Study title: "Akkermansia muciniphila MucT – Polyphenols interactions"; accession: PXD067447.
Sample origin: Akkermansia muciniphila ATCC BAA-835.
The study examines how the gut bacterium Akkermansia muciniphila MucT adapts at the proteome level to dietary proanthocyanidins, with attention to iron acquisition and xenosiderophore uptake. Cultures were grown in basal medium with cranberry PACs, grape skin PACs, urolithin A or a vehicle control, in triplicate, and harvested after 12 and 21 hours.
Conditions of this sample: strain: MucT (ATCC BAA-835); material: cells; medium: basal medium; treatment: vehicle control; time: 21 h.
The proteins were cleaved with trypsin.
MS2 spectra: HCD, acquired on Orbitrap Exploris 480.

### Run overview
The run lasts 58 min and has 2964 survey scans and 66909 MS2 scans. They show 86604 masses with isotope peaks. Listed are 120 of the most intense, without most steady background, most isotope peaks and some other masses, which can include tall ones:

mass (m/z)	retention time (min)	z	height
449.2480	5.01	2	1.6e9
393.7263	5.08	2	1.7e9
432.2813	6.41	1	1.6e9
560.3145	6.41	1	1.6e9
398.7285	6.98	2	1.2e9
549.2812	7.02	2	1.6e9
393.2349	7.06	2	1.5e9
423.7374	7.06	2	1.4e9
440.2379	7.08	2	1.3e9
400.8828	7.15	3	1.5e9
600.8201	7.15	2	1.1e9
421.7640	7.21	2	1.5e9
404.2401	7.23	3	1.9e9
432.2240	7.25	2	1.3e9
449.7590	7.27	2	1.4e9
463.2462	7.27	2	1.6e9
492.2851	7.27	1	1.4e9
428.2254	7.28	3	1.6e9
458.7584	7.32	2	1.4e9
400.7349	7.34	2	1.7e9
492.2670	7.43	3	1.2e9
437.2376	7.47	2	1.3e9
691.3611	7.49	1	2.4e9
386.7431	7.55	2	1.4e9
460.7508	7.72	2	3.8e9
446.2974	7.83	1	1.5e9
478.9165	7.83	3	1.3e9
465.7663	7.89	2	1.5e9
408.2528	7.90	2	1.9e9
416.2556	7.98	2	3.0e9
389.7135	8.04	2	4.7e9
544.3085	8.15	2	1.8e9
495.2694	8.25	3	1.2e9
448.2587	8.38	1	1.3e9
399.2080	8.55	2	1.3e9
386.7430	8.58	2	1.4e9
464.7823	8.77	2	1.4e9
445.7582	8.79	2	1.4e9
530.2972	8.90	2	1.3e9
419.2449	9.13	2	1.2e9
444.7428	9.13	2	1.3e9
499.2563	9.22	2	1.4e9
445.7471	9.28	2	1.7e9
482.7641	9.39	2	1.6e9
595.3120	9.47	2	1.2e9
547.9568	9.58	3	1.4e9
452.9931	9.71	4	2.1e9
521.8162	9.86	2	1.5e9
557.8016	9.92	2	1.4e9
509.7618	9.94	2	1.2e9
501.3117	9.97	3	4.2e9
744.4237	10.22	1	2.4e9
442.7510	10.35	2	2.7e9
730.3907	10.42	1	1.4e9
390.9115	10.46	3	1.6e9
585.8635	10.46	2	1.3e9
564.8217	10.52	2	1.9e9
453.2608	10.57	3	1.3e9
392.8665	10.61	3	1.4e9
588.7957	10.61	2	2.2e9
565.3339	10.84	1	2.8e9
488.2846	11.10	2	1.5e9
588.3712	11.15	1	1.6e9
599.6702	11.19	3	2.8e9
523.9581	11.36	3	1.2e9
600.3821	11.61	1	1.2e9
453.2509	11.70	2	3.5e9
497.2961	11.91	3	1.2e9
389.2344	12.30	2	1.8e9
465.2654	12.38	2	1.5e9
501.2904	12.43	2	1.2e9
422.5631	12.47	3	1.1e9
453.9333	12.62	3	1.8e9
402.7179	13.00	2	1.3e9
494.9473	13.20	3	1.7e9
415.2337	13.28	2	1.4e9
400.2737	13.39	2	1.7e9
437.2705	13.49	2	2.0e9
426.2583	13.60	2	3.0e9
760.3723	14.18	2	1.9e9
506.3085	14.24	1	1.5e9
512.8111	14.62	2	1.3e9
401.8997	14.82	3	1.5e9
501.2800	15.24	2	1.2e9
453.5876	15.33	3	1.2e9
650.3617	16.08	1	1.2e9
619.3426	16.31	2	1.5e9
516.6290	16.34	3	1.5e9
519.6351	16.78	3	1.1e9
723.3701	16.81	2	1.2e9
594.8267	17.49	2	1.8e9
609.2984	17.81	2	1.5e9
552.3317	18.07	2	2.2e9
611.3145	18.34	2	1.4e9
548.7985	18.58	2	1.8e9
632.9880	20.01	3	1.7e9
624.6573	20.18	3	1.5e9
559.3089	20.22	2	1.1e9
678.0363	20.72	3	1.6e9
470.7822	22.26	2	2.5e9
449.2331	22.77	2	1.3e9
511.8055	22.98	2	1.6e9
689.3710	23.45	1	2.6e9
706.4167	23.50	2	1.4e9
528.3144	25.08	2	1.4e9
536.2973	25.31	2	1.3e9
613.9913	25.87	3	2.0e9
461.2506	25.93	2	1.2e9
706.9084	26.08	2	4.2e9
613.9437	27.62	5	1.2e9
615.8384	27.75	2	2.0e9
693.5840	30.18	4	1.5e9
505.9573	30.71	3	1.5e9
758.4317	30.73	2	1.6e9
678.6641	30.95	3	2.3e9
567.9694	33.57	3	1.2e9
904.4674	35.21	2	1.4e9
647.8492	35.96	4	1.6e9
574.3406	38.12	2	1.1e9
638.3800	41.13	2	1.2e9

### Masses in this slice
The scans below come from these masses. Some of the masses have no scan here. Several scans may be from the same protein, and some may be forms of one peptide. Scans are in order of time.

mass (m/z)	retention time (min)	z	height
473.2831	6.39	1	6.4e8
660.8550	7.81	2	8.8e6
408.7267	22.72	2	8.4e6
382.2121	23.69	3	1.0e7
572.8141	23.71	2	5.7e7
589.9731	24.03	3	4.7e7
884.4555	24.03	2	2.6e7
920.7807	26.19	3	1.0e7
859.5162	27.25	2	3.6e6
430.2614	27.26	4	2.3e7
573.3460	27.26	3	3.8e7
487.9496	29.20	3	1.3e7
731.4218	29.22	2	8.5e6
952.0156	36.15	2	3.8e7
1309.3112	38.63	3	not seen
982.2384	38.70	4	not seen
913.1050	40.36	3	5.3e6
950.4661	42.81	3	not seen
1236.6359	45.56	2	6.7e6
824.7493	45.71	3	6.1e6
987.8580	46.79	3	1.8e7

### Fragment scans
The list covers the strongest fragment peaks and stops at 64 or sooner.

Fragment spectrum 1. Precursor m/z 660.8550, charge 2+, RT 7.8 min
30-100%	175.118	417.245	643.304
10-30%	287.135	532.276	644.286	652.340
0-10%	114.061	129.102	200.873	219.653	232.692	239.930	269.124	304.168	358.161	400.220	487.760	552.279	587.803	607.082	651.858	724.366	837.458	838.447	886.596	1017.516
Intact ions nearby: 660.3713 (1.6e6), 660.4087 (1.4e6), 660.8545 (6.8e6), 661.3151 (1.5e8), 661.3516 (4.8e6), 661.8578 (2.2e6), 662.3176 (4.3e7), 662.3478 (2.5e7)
Proposed sequence: no reliable match

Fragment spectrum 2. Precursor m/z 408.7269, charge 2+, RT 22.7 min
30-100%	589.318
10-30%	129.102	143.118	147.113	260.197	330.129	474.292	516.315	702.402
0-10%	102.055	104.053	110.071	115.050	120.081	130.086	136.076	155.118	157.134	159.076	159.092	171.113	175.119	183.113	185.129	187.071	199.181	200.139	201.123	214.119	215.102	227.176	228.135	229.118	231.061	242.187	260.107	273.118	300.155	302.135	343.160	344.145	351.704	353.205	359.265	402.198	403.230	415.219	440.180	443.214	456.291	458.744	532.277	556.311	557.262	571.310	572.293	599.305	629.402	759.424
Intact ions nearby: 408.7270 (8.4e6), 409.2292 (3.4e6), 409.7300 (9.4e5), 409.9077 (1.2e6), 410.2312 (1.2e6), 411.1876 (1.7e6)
Proposed sequence: GGIDDVLK (prob. 0.99)
From: ATP synthase subunit beta (atpD, B2UNX4)
Peak annotations: 147.113: y(1) | 260.197: y(2) | 359.265: y(3) | 474.292: y(4) | 589.318: y(5) | 702.402: y(6) | 351.704: y(6)++ | 759.424: y(7) | 115.050: b(2) | 228.135: b(3) | 343.160: b(4) | 129.102: y(1)-H2O | 130.086: y(1)-NH3 | 242.187: y(2)-H2O | 571.310: y(5)-H2O | 572.293: y(5)-NH3 | 440.180: b(5)-H2O | 200.139: a(3) | 143.118: int(GI-CO) | 171.113: int(GI) | 201.123: int(ID-CO) | 215.102: int(DV) | 229.118: int(ID) | 231.061: int(DD) | 330.129: int(DDV) | 344.145: int(IDD) | 443.214: int(IDDV)

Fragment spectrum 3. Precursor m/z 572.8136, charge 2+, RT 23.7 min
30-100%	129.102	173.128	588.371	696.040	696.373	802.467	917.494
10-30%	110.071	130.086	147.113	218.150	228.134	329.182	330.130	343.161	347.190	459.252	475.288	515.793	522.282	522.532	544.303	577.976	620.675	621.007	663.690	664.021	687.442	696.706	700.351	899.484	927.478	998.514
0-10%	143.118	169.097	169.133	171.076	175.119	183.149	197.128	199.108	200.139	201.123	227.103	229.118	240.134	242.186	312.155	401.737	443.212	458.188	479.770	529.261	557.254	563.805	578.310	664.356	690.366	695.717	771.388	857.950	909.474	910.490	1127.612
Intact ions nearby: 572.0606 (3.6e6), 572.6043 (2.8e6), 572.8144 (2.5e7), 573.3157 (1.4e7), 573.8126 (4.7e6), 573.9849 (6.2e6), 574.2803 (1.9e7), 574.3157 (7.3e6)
Against scan 2, this peptide measures about 328.17 Da heavier. Shared peaks include that scan's b(3), b(4) and y(1). Moved by the same mass, divided by the ion's charge: that scan's y(2) to 588.371 (y(5) here), y(3) to 687.442 (y(6) here), y(4) to 802.467 (y(7) here), y(5) to 917.494 (y(8) here), y(6)++ to 515.793 (y(9)++ here).
Proposed sequence: GGIDDVLKEAK (prob. 0.99)
From: ATP synthase subunit beta (atpD, B2UNX4)
Peak annotations: 147.113: y(1) | 218.150: y(2) | 347.190: y(3) | 475.288: y(4) | 588.371: y(5) | 687.442: y(6) | 802.467: y(7) | 401.737: y(7)++ | 917.494: y(8) | 459.252: y(8)++ | 515.793: y(9)++ | 544.303: y(10)++ | 228.134: b(3) | 343.161: b(4) | 458.188: b(5) | 557.254: b(6) | 927.478: b(9) | 998.514: b(10) | 129.102: y(1)-H2O | 130.086: y(1)-NH3 | 201.123: y(2)-NH3 | 329.182: y(3)-H2O | 899.484: y(8)-H2O | 909.474: b(9)-H2O | 200.139: a(3) | 529.261: a(6) | 563.805: p-H2O++ | 229.118: int(ID) | 242.186: int(LK) | 330.130: int(DDV) | 443.212: int(IDDV)

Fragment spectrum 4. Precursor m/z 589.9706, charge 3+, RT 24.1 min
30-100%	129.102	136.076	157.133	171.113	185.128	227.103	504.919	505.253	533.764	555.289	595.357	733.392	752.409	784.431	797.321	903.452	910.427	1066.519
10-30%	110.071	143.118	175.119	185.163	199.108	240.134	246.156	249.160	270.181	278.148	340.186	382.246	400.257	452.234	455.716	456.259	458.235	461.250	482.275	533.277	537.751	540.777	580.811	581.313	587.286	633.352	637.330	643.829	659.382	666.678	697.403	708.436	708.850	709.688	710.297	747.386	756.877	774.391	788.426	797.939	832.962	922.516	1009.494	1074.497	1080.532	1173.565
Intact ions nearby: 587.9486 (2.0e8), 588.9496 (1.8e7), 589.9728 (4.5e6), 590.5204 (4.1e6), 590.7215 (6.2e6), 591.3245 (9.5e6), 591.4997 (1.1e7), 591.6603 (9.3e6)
Proposed sequence: ALAPEIVGNEHYEVAR (prob. 0.99)
From: ATP synthase subunit beta (atpD, B2UNX4)
Peak annotations: 175.119: y(1) | 246.156: y(2) | 637.330: y(5) | 774.391: y(6) | 1074.497: y(9) | 537.751: y(9)++ | 1173.565: y(10) | 587.286: y(10)++ | 643.829: y(11)++ | 756.877: y(13)++ | 504.919: y(13)+++ | 185.128: b(2) | 456.259: y(4)-H2O | 157.133: a(2) | 270.181: int(IVG) | 340.186: int(PEI) | 110.071: immonium H | 136.076: immonium Y | 505.253: y(13)+++ iso1

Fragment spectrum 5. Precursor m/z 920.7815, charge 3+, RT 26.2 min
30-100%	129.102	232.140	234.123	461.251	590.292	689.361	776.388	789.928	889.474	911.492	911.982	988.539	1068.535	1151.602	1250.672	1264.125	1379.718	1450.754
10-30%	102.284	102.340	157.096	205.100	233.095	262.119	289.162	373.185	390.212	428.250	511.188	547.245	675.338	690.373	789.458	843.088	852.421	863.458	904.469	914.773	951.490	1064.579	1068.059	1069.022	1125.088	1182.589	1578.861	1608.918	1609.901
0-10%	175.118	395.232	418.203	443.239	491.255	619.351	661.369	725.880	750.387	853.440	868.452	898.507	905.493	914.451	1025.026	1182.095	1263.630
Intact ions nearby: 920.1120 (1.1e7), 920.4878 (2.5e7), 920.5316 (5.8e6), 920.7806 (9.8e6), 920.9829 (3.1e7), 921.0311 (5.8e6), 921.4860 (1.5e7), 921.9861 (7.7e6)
Proposed sequence: no peptide assigned
Part of the spectrum fits: NFKAEVYVLTKEEGGR, charge 2, m/z 920.48; its peaks: 175.118: y(1) | 232.140: y(2) | 262.119: b(2) | 289.162: y(3) | 390.212: b(3) | 418.203: y(4) | 461.251: b(4) | 547.245: y(5) | 590.292: b(5) | 675.338: y(6) | 689.361: b(6) | 776.388: y(7) | 852.421: b(7) | 889.474: y(8) | 951.490: b(8) | 988.539: y(9) | 1064.579: b(9) | 1151.602: y(10) | 1250.672: y(11) | 1379.718: y(12) | 1450.754: y(13)

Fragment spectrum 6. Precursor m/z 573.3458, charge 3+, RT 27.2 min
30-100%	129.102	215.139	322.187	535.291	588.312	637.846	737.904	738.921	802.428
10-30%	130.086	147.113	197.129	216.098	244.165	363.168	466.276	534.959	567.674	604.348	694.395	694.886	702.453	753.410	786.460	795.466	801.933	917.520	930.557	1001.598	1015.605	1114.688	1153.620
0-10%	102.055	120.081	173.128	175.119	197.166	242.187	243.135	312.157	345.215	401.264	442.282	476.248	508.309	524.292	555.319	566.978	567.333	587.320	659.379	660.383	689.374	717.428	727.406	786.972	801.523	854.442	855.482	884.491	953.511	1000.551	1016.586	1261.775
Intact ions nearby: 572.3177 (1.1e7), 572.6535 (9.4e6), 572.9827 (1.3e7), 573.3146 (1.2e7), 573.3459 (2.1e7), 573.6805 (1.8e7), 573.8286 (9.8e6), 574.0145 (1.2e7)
Proposed sequence: KISQFIAEVKGELKK (prob. 0.99)
From: Preprotein translocase, SecE subunit (Amuc_1047, B2UQY8)
Peak annotations: 147.113: y(1) | 702.453: y(6) | 801.523: y(7) | 401.264: y(7)++ | 930.557: y(8) | 1001.598: y(9) | 1114.688: y(10) | 1261.775: y(11) | 738.921: y(13)++ | 795.466: y(14)++ | 242.187: b(2) | 604.348: b(5) | 717.428: b(6) | 917.520: b(8) | 1016.586: b(9) | 786.460: b(14)++ | 129.102: y(1)-H2O | 130.086: y(1)-NH3 | 587.320: b(5)-NH3 | 567.333: p-H2O+++ | 567.674: p-NH3+++ | 363.168: int(SQF) | 476.248: int(ISQF) | 102.055: immonium E | 120.081: immonium F

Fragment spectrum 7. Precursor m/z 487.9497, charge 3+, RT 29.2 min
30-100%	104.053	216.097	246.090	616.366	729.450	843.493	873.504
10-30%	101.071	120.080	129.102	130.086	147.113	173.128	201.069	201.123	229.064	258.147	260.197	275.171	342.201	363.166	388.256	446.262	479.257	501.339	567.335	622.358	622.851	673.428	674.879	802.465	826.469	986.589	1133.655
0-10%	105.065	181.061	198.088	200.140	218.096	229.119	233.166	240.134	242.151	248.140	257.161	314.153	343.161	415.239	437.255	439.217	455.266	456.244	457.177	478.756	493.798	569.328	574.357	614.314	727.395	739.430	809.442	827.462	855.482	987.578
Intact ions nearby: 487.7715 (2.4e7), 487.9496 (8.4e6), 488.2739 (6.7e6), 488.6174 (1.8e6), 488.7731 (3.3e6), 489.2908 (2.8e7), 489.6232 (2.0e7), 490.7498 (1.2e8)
Proposed sequence: ISQFIAEVKGELK (prob. 0.99)
From: Preprotein translocase, SecE subunit (Amuc_1047, B2UQY8)
Peak annotations: 147.113: y(1) | 260.197: y(2) | 446.262: y(4) | 574.357: y(5) | 673.428: y(6) | 802.465: y(7) | 873.504: y(8) | 437.255: y(8)++ | 986.589: y(9) | 493.798: y(9)++ | 1133.655: y(10) | 567.335: y(10)++ | 674.879: y(12)++ | 201.123: b(2) | 129.102: y(1)-H2O | 130.086: y(1)-NH3 | 622.358: y(11)-H2O++ | 622.851: y(11)-NH3++ | 173.128: a(2) | 363.166: int(SQF) | 101.071: immonium Q | 120.080: immonium F

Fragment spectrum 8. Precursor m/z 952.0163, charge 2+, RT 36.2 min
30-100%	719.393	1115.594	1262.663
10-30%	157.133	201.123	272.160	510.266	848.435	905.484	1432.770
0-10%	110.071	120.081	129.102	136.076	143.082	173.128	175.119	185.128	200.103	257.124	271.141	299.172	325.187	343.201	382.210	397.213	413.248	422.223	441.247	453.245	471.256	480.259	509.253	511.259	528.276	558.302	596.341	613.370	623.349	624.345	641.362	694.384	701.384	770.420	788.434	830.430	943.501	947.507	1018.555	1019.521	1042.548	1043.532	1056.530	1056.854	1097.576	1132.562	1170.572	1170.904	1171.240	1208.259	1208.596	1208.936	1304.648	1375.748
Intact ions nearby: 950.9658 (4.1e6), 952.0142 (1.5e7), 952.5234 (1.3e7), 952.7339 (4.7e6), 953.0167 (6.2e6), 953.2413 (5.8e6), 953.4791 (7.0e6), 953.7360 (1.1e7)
Proposed sequence: SLAAQGLFPAVEPLSSTSK (prob. 0.99)
From: ATP synthase subunit beta (atpD, B2UNX4)
Peak annotations: 422.223: y(4) | 509.253: y(5) | 719.393: y(7) | 848.435: y(8) | 947.507: y(9) | 1115.594: y(11) | 558.302: y(11)++ | 1262.663: y(12) | 1375.748: y(13) | 1432.770: y(14) | 201.123: b(2) | 272.160: b(3) | 343.201: b(4) | 471.256: b(5) | 528.276: b(6) | 641.362: b(7) | 788.434: b(8) | 129.102: y(1)-H2O | 701.384: y(7)-H2O | 830.430: y(8)-H2O | 1097.576: y(11)-H2O | 325.187: b(4)-H2O | 453.245: b(5)-H2O | 510.266: b(6)-H2O | 623.349: b(7)-H2O | 770.420: b(8)-H2O | 173.128: a(2) | 613.370: a(7) | 943.501: p-NH3++ | 143.082: int(AA) | 157.133: int(LA-CO) | 185.128: int(LA) | 200.103: int(AQ) | 257.124: int(AQG) | 271.141: int(AAQ) | 299.172: int(QGL) | 120.081: immonium F

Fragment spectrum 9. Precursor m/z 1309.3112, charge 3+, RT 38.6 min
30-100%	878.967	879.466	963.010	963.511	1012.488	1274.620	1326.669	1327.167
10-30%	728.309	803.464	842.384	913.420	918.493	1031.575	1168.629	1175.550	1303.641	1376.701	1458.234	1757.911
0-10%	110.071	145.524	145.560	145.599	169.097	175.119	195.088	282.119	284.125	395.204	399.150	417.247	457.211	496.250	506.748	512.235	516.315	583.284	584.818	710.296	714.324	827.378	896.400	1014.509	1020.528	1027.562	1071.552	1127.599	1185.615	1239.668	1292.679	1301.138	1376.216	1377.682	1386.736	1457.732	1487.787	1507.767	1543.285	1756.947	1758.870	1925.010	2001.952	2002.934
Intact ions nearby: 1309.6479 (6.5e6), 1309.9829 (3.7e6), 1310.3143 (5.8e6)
Proposed sequence: HGSITSMQAVYVPADDLTDPAPATTFAHLDSTVVLER (prob. 0.99)
From: ATP synthase subunit beta (atpD, B2UNX4)
Peak annotations: 175.119: y(1) | 417.247: y(3) | 516.315: y(4) | 803.464: y(7) | 918.493: y(8) | 1031.575: y(9) | 1168.629: y(10) | 584.818: y(10)++ | 1239.668: y(11) | 1386.736: y(12) | 1487.787: y(13) | 878.967: y(16)++ | 1925.010: y(18) | 963.010: y(18)++ | 1020.528: y(19)++ | 1127.599: y(21)++ | 1326.669: y(25)++ | 1457.732: y(27)++ | 195.088: b(2) | 282.119: b(3) | 395.204: b(4) | 496.250: b(5) | 583.284: b(6) | 714.324: b(7) | 842.384: b(8) | 913.420: b(9) | 457.211: b(9)++ | 1012.488: b(10) | 506.748: b(10)++ | 1175.550: b(11) | 1274.620: b(12) | 896.400: b(9)-NH3 | 1303.641: p-NH3+++ | 169.097: int(PA) | 284.125: int(PAD) | 399.150: int(PADD) | 512.235: int(PADDL) | 110.071: immonium H | 879.466: y(16)++ iso1 | 963.511: y(18)++ iso1 | 1327.167: y(25)++ iso1 | 1458.234: y(27)++ iso1

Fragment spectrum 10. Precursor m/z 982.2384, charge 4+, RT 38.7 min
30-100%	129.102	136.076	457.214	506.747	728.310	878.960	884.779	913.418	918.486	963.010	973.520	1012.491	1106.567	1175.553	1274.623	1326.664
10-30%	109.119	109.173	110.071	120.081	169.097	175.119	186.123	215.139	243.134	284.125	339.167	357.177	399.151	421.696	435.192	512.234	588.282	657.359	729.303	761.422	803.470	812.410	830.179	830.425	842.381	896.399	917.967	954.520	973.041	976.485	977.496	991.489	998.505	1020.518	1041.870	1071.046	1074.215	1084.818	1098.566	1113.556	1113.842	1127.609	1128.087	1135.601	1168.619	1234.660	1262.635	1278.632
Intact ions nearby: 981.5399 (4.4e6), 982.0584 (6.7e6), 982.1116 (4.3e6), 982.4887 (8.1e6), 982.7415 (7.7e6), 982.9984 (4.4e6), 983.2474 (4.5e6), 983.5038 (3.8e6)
Same neutral mass as scan 9, in a different charge state and at about the same time. Recurring here: scan 9's y(1), y(7), y(8), y(10), y(16)++, y(18)++, y(19)++ and y(25)++.
Proposed sequence: HGSITSMQAVYVPADDLTDPAPATTFAHLDSTVVLER (prob. 0.90)
From: ATP synthase subunit beta (atpD, B2UNX4)
Peak annotations: 175.119: y(1) | 803.470: y(7) | 918.486: y(8) | 1168.619: y(10) | 878.960: y(16)++ | 963.010: y(18)++ | 1020.518: y(19)++ | 1071.046: y(20)++ | 1326.664: y(25)++ | 884.779: y(25)+++ | 842.381: b(8) | 421.696: b(8)++ | 913.418: b(9) | 457.214: b(9)++ | 1012.491: b(10) | 506.747: b(10)++ | 1175.553: b(11) | 588.282: b(11)++ | 1274.623: b(12) | 896.399: b(9)-NH3 | 169.097: int(PA) | 215.139: int(IT) | 243.134: int(LE) | 284.125: int(PAD) | 399.151: int(PADD) | 512.234: int(PADDL) | 110.071: immonium H | 120.081: immonium F | 136.076: immonium Y

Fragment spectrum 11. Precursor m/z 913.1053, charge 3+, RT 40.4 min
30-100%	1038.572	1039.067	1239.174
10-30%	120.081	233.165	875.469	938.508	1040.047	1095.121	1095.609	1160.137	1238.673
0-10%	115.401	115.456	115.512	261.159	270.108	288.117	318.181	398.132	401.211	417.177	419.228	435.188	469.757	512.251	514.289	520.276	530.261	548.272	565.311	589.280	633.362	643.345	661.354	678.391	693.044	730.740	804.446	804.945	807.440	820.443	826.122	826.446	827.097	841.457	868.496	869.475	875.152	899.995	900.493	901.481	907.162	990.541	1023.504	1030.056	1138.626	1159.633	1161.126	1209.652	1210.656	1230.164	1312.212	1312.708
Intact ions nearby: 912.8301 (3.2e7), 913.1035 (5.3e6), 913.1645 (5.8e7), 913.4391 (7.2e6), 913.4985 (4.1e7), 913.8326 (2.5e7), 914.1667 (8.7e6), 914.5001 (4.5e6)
Proposed sequence: EGNDLYNEMIESGVINLEKPEESK (prob. 0.60)
From: ATP synthase subunit beta (atpD, B2UNX4), if the peptide is right
Peak annotations: 589.280: y(5) | 643.345: y(11)++ | 1023.504: y(18)++ | 398.132: b(4)-H2O
Probably co-isolated: LFGTEIPNEKRIEASLPYIYGIGR, charge 3, m/z 912.83; its peaks: 261.159: b(2) | 318.181: b(3) | 419.228: b(4) | 548.272: b(5) | 565.311: y(5) | 661.354: b(6) | 678.391: y(6) | 841.457: y(7) | 938.508: y(8) | 1138.626: y(10)

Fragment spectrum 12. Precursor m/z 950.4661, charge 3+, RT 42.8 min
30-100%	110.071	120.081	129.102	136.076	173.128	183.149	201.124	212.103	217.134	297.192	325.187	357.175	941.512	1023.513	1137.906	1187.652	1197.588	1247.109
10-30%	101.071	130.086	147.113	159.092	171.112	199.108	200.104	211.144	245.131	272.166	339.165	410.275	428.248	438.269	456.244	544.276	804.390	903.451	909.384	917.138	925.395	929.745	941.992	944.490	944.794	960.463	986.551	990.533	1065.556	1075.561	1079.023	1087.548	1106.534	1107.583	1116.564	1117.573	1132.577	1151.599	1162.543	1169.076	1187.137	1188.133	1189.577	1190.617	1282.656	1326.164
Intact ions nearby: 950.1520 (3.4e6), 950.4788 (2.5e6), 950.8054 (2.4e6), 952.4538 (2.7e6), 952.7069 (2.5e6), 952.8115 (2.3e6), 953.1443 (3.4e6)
Proposed sequence: TPSAVGYQPNLAEEMADLQERITSTK (prob. 0.90)
From: ATP synthase subunit beta (atpD, B2UNX4)
Peak annotations: 147.113: y(1) | 1190.617: y(10) | 1023.513: y(18)++ | 1087.548: y(19)++ | 1169.076: y(20)++ | 1197.588: y(21)++ | 1247.109: y(22)++ | 1282.656: y(23)++ | 1326.164: y(24)++ | 199.108: b(2) | 357.175: b(4) | 456.244: b(5) | 804.390: b(8) | 129.102: y(1)-H2O | 130.086: y(1)-NH3 | 159.092: y(3)-H2O++ | 1079.023: y(19)-NH3++ | 339.165: b(4)-H2O | 171.112: a(2) | 428.248: a(5) | 944.794: p-NH3+++ | 325.187: int(PNL) | 101.071: immonium Q | 136.076: immonium Y

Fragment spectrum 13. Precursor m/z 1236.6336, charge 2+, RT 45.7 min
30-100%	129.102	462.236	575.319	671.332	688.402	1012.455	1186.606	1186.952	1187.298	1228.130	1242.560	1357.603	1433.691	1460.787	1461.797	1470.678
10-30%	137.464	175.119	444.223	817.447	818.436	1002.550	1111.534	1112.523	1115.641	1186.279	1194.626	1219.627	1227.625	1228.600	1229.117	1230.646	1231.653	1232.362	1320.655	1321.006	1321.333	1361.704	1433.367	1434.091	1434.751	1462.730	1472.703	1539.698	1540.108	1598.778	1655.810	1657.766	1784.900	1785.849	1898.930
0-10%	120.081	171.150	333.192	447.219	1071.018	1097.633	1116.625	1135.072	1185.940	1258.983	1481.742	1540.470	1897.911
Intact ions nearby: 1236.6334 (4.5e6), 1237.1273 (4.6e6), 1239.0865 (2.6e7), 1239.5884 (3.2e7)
Proposed sequence: GFKEILEGKLDMVPEDAFFMR (prob. 0.90)
From: ATP synthase subunit beta (atpD, B2UNX4)
Peak annotations: 175.119: y(1) | 671.332: y(5) | 1012.455: y(8) | 1111.534: y(9) | 1242.560: y(10) | 1357.603: y(11) | 1470.678: y(12) | 1598.778: y(13) | 1655.810: y(14) | 1897.911: y(16) | 333.192: b(3) | 462.236: b(4) | 575.319: b(5) | 688.402: b(6) | 817.447: b(7) | 1002.550: b(9) | 1115.641: b(10) | 1361.704: b(12) | 1460.787: b(13) | 444.223: b(4)-H2O | 1097.633: b(10)-H2O | 1784.900: b(16)-NH3 | 1227.625: p-H2O++ | 1228.130: p-NH3++ | 120.081: immonium F | 1461.797: b(13) iso1 | 1898.930: y(16) iso1

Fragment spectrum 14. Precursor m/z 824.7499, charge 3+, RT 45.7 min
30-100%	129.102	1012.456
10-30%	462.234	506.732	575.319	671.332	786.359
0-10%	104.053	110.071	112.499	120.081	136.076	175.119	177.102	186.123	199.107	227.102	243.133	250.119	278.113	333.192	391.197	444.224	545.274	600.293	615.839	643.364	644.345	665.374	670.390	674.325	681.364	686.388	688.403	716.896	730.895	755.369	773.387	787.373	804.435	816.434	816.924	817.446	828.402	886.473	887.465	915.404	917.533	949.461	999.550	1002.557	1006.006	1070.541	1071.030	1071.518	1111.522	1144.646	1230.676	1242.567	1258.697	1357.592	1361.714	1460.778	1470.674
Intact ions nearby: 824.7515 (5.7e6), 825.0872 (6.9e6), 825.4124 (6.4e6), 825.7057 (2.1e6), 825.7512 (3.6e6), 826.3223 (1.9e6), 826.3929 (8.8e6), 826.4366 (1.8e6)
The same neutral mass as scan 13, in a different charge state and at about the same time. Shared peaks include that scan's b(13), y(1), y(5), y(8), y(9), y(10), y(11) and y(12).
Proposed sequence: GFKEILEGKLDMVPEDAFFMR (prob. 0.99)
From: ATP synthase subunit beta (atpD, B2UNX4)
Peak annotations: 175.119: y(1) | 600.293: y(4) | 671.332: y(5) | 786.359: y(6) | 915.404: y(7) | 1012.456: y(8) | 506.732: y(8)++ | 1111.522: y(9) | 1242.567: y(10) | 1357.592: y(11) | 1470.674: y(12) | 828.402: y(14)++ | 949.461: y(16)++ | 1006.006: y(17)++ | 333.192: b(3) | 462.234: b(4) | 575.319: b(5) | 688.403: b(6) | 817.446: b(7) | 1002.557: b(9) | 1230.676: b(11) | 615.839: b(11)++ | 1361.714: b(12) | 681.364: b(12)++ | 1460.778: b(13) | 730.895: b(13)++ | 444.224: b(4)-H2O | 670.390: b(6)-H2O | 177.102: a(2) | 186.123: int(GK) | 199.107: int(PE-CO) | 227.102: int(PE) | 243.133: int(EI) | 104.053: immonium M | 120.081: immonium F

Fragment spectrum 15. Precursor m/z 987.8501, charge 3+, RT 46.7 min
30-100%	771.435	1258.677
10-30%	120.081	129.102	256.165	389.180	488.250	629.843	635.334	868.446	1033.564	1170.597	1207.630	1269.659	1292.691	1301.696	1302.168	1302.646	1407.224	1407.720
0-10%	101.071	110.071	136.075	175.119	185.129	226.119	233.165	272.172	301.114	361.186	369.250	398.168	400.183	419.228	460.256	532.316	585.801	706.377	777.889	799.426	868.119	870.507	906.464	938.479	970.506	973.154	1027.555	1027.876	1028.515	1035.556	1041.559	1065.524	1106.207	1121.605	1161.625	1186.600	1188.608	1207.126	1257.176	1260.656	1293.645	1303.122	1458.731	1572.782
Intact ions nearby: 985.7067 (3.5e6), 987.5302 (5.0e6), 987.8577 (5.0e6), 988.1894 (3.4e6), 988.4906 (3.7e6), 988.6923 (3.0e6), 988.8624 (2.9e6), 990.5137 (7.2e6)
Proposed sequence: FLTQPFHVAEVFSSIPGAYVPVAETVR (prob. 0.90)
From: ATP synthase subunit beta (atpD, B2UNX4)
Peak annotations: 175.119: y(1) | 771.435: y(7) | 870.507: y(8) | 1033.564: y(9) | 1161.625: y(11) | 1258.677: y(12) | 629.843: y(12)++ | 970.506: b(8) | 1041.559: b(9) | 1170.597: b(10) | 585.801: b(10)++ | 1269.659: b(11) | 635.334: b(11)++ | 1572.782: b(14)-H2O | 233.165: a(2) | 226.119: int(QP) | 389.180: int(PGAY) | 488.250: int(PGAYV) | 101.071: immonium Q | 110.071: immonium H | 120.081: immonium F | 136.075: immonium Y

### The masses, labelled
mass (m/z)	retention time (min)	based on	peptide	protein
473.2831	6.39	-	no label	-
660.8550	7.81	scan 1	no label	-
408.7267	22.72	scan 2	GGIDDVLK	atpD
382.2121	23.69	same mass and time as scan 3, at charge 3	GGIDDVLKEAK	atpD
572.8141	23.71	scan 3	GGIDDVLKEAK	atpD
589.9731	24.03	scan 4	ALAPEIVGNEHYEVAR	atpD
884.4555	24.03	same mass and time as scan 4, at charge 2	ALAPEIVGNEHYEVAR	atpD
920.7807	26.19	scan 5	no label	-
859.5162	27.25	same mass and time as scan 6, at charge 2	KISQFIAEVKGELKK	Preprotein translocase, SecE subunit (B2UQY8)
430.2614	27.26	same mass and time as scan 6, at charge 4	KISQFIAEVKGELKK	Preprotein translocase, SecE subunit (B2UQY8)
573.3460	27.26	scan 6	KISQFIAEVKGELKK	Preprotein translocase, SecE subunit (B2UQY8)
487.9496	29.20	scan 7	ISQFIAEVKGELK	Preprotein translocase, SecE subunit (B2UQY8)
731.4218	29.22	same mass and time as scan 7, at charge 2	ISQFIAEVKGELK	Preprotein translocase, SecE subunit (B2UQY8)
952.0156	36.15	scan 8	SLAAQGLFPAVEPLSSTSK	atpD
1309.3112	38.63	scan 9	HGSITSMQAVYVPADDLTDPAPATTFAHLDSTVVLER	atpD
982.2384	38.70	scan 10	HGSITSMQAVYVPADDLTDPAPATTFAHLDSTVVLER	atpD
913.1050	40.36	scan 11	EGNDLYNEMIESGVINLEKPEESK (uncertain)	atpD, if the peptide is right
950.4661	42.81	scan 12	TPSAVGYQPNLAEEMADLQERITSTK	atpD
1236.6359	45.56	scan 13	GFKEILEGKLDMVPEDAFFMR	atpD
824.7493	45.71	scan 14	GFKEILEGKLDMVPEDAFFMR	atpD
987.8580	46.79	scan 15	FLTQPFHVAEVFSSIPGAYVPVAETVR	atpD

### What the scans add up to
- Scans 2, 3, 4, 8, 9, 10, 12, 13, 14 and 15: 8 peptides of ATP synthase subunit beta (atpD, B2UNX4). These scans cover residues 277-374 and 415-473 of its 473 residues. Scan 11 may belong here too.
- Scans 6 and 7: 2 peptides of Preprotein translocase, SecE subunit (Amuc_1047, B2UQY8). These scans cover residues 4-18 of its 75 residues.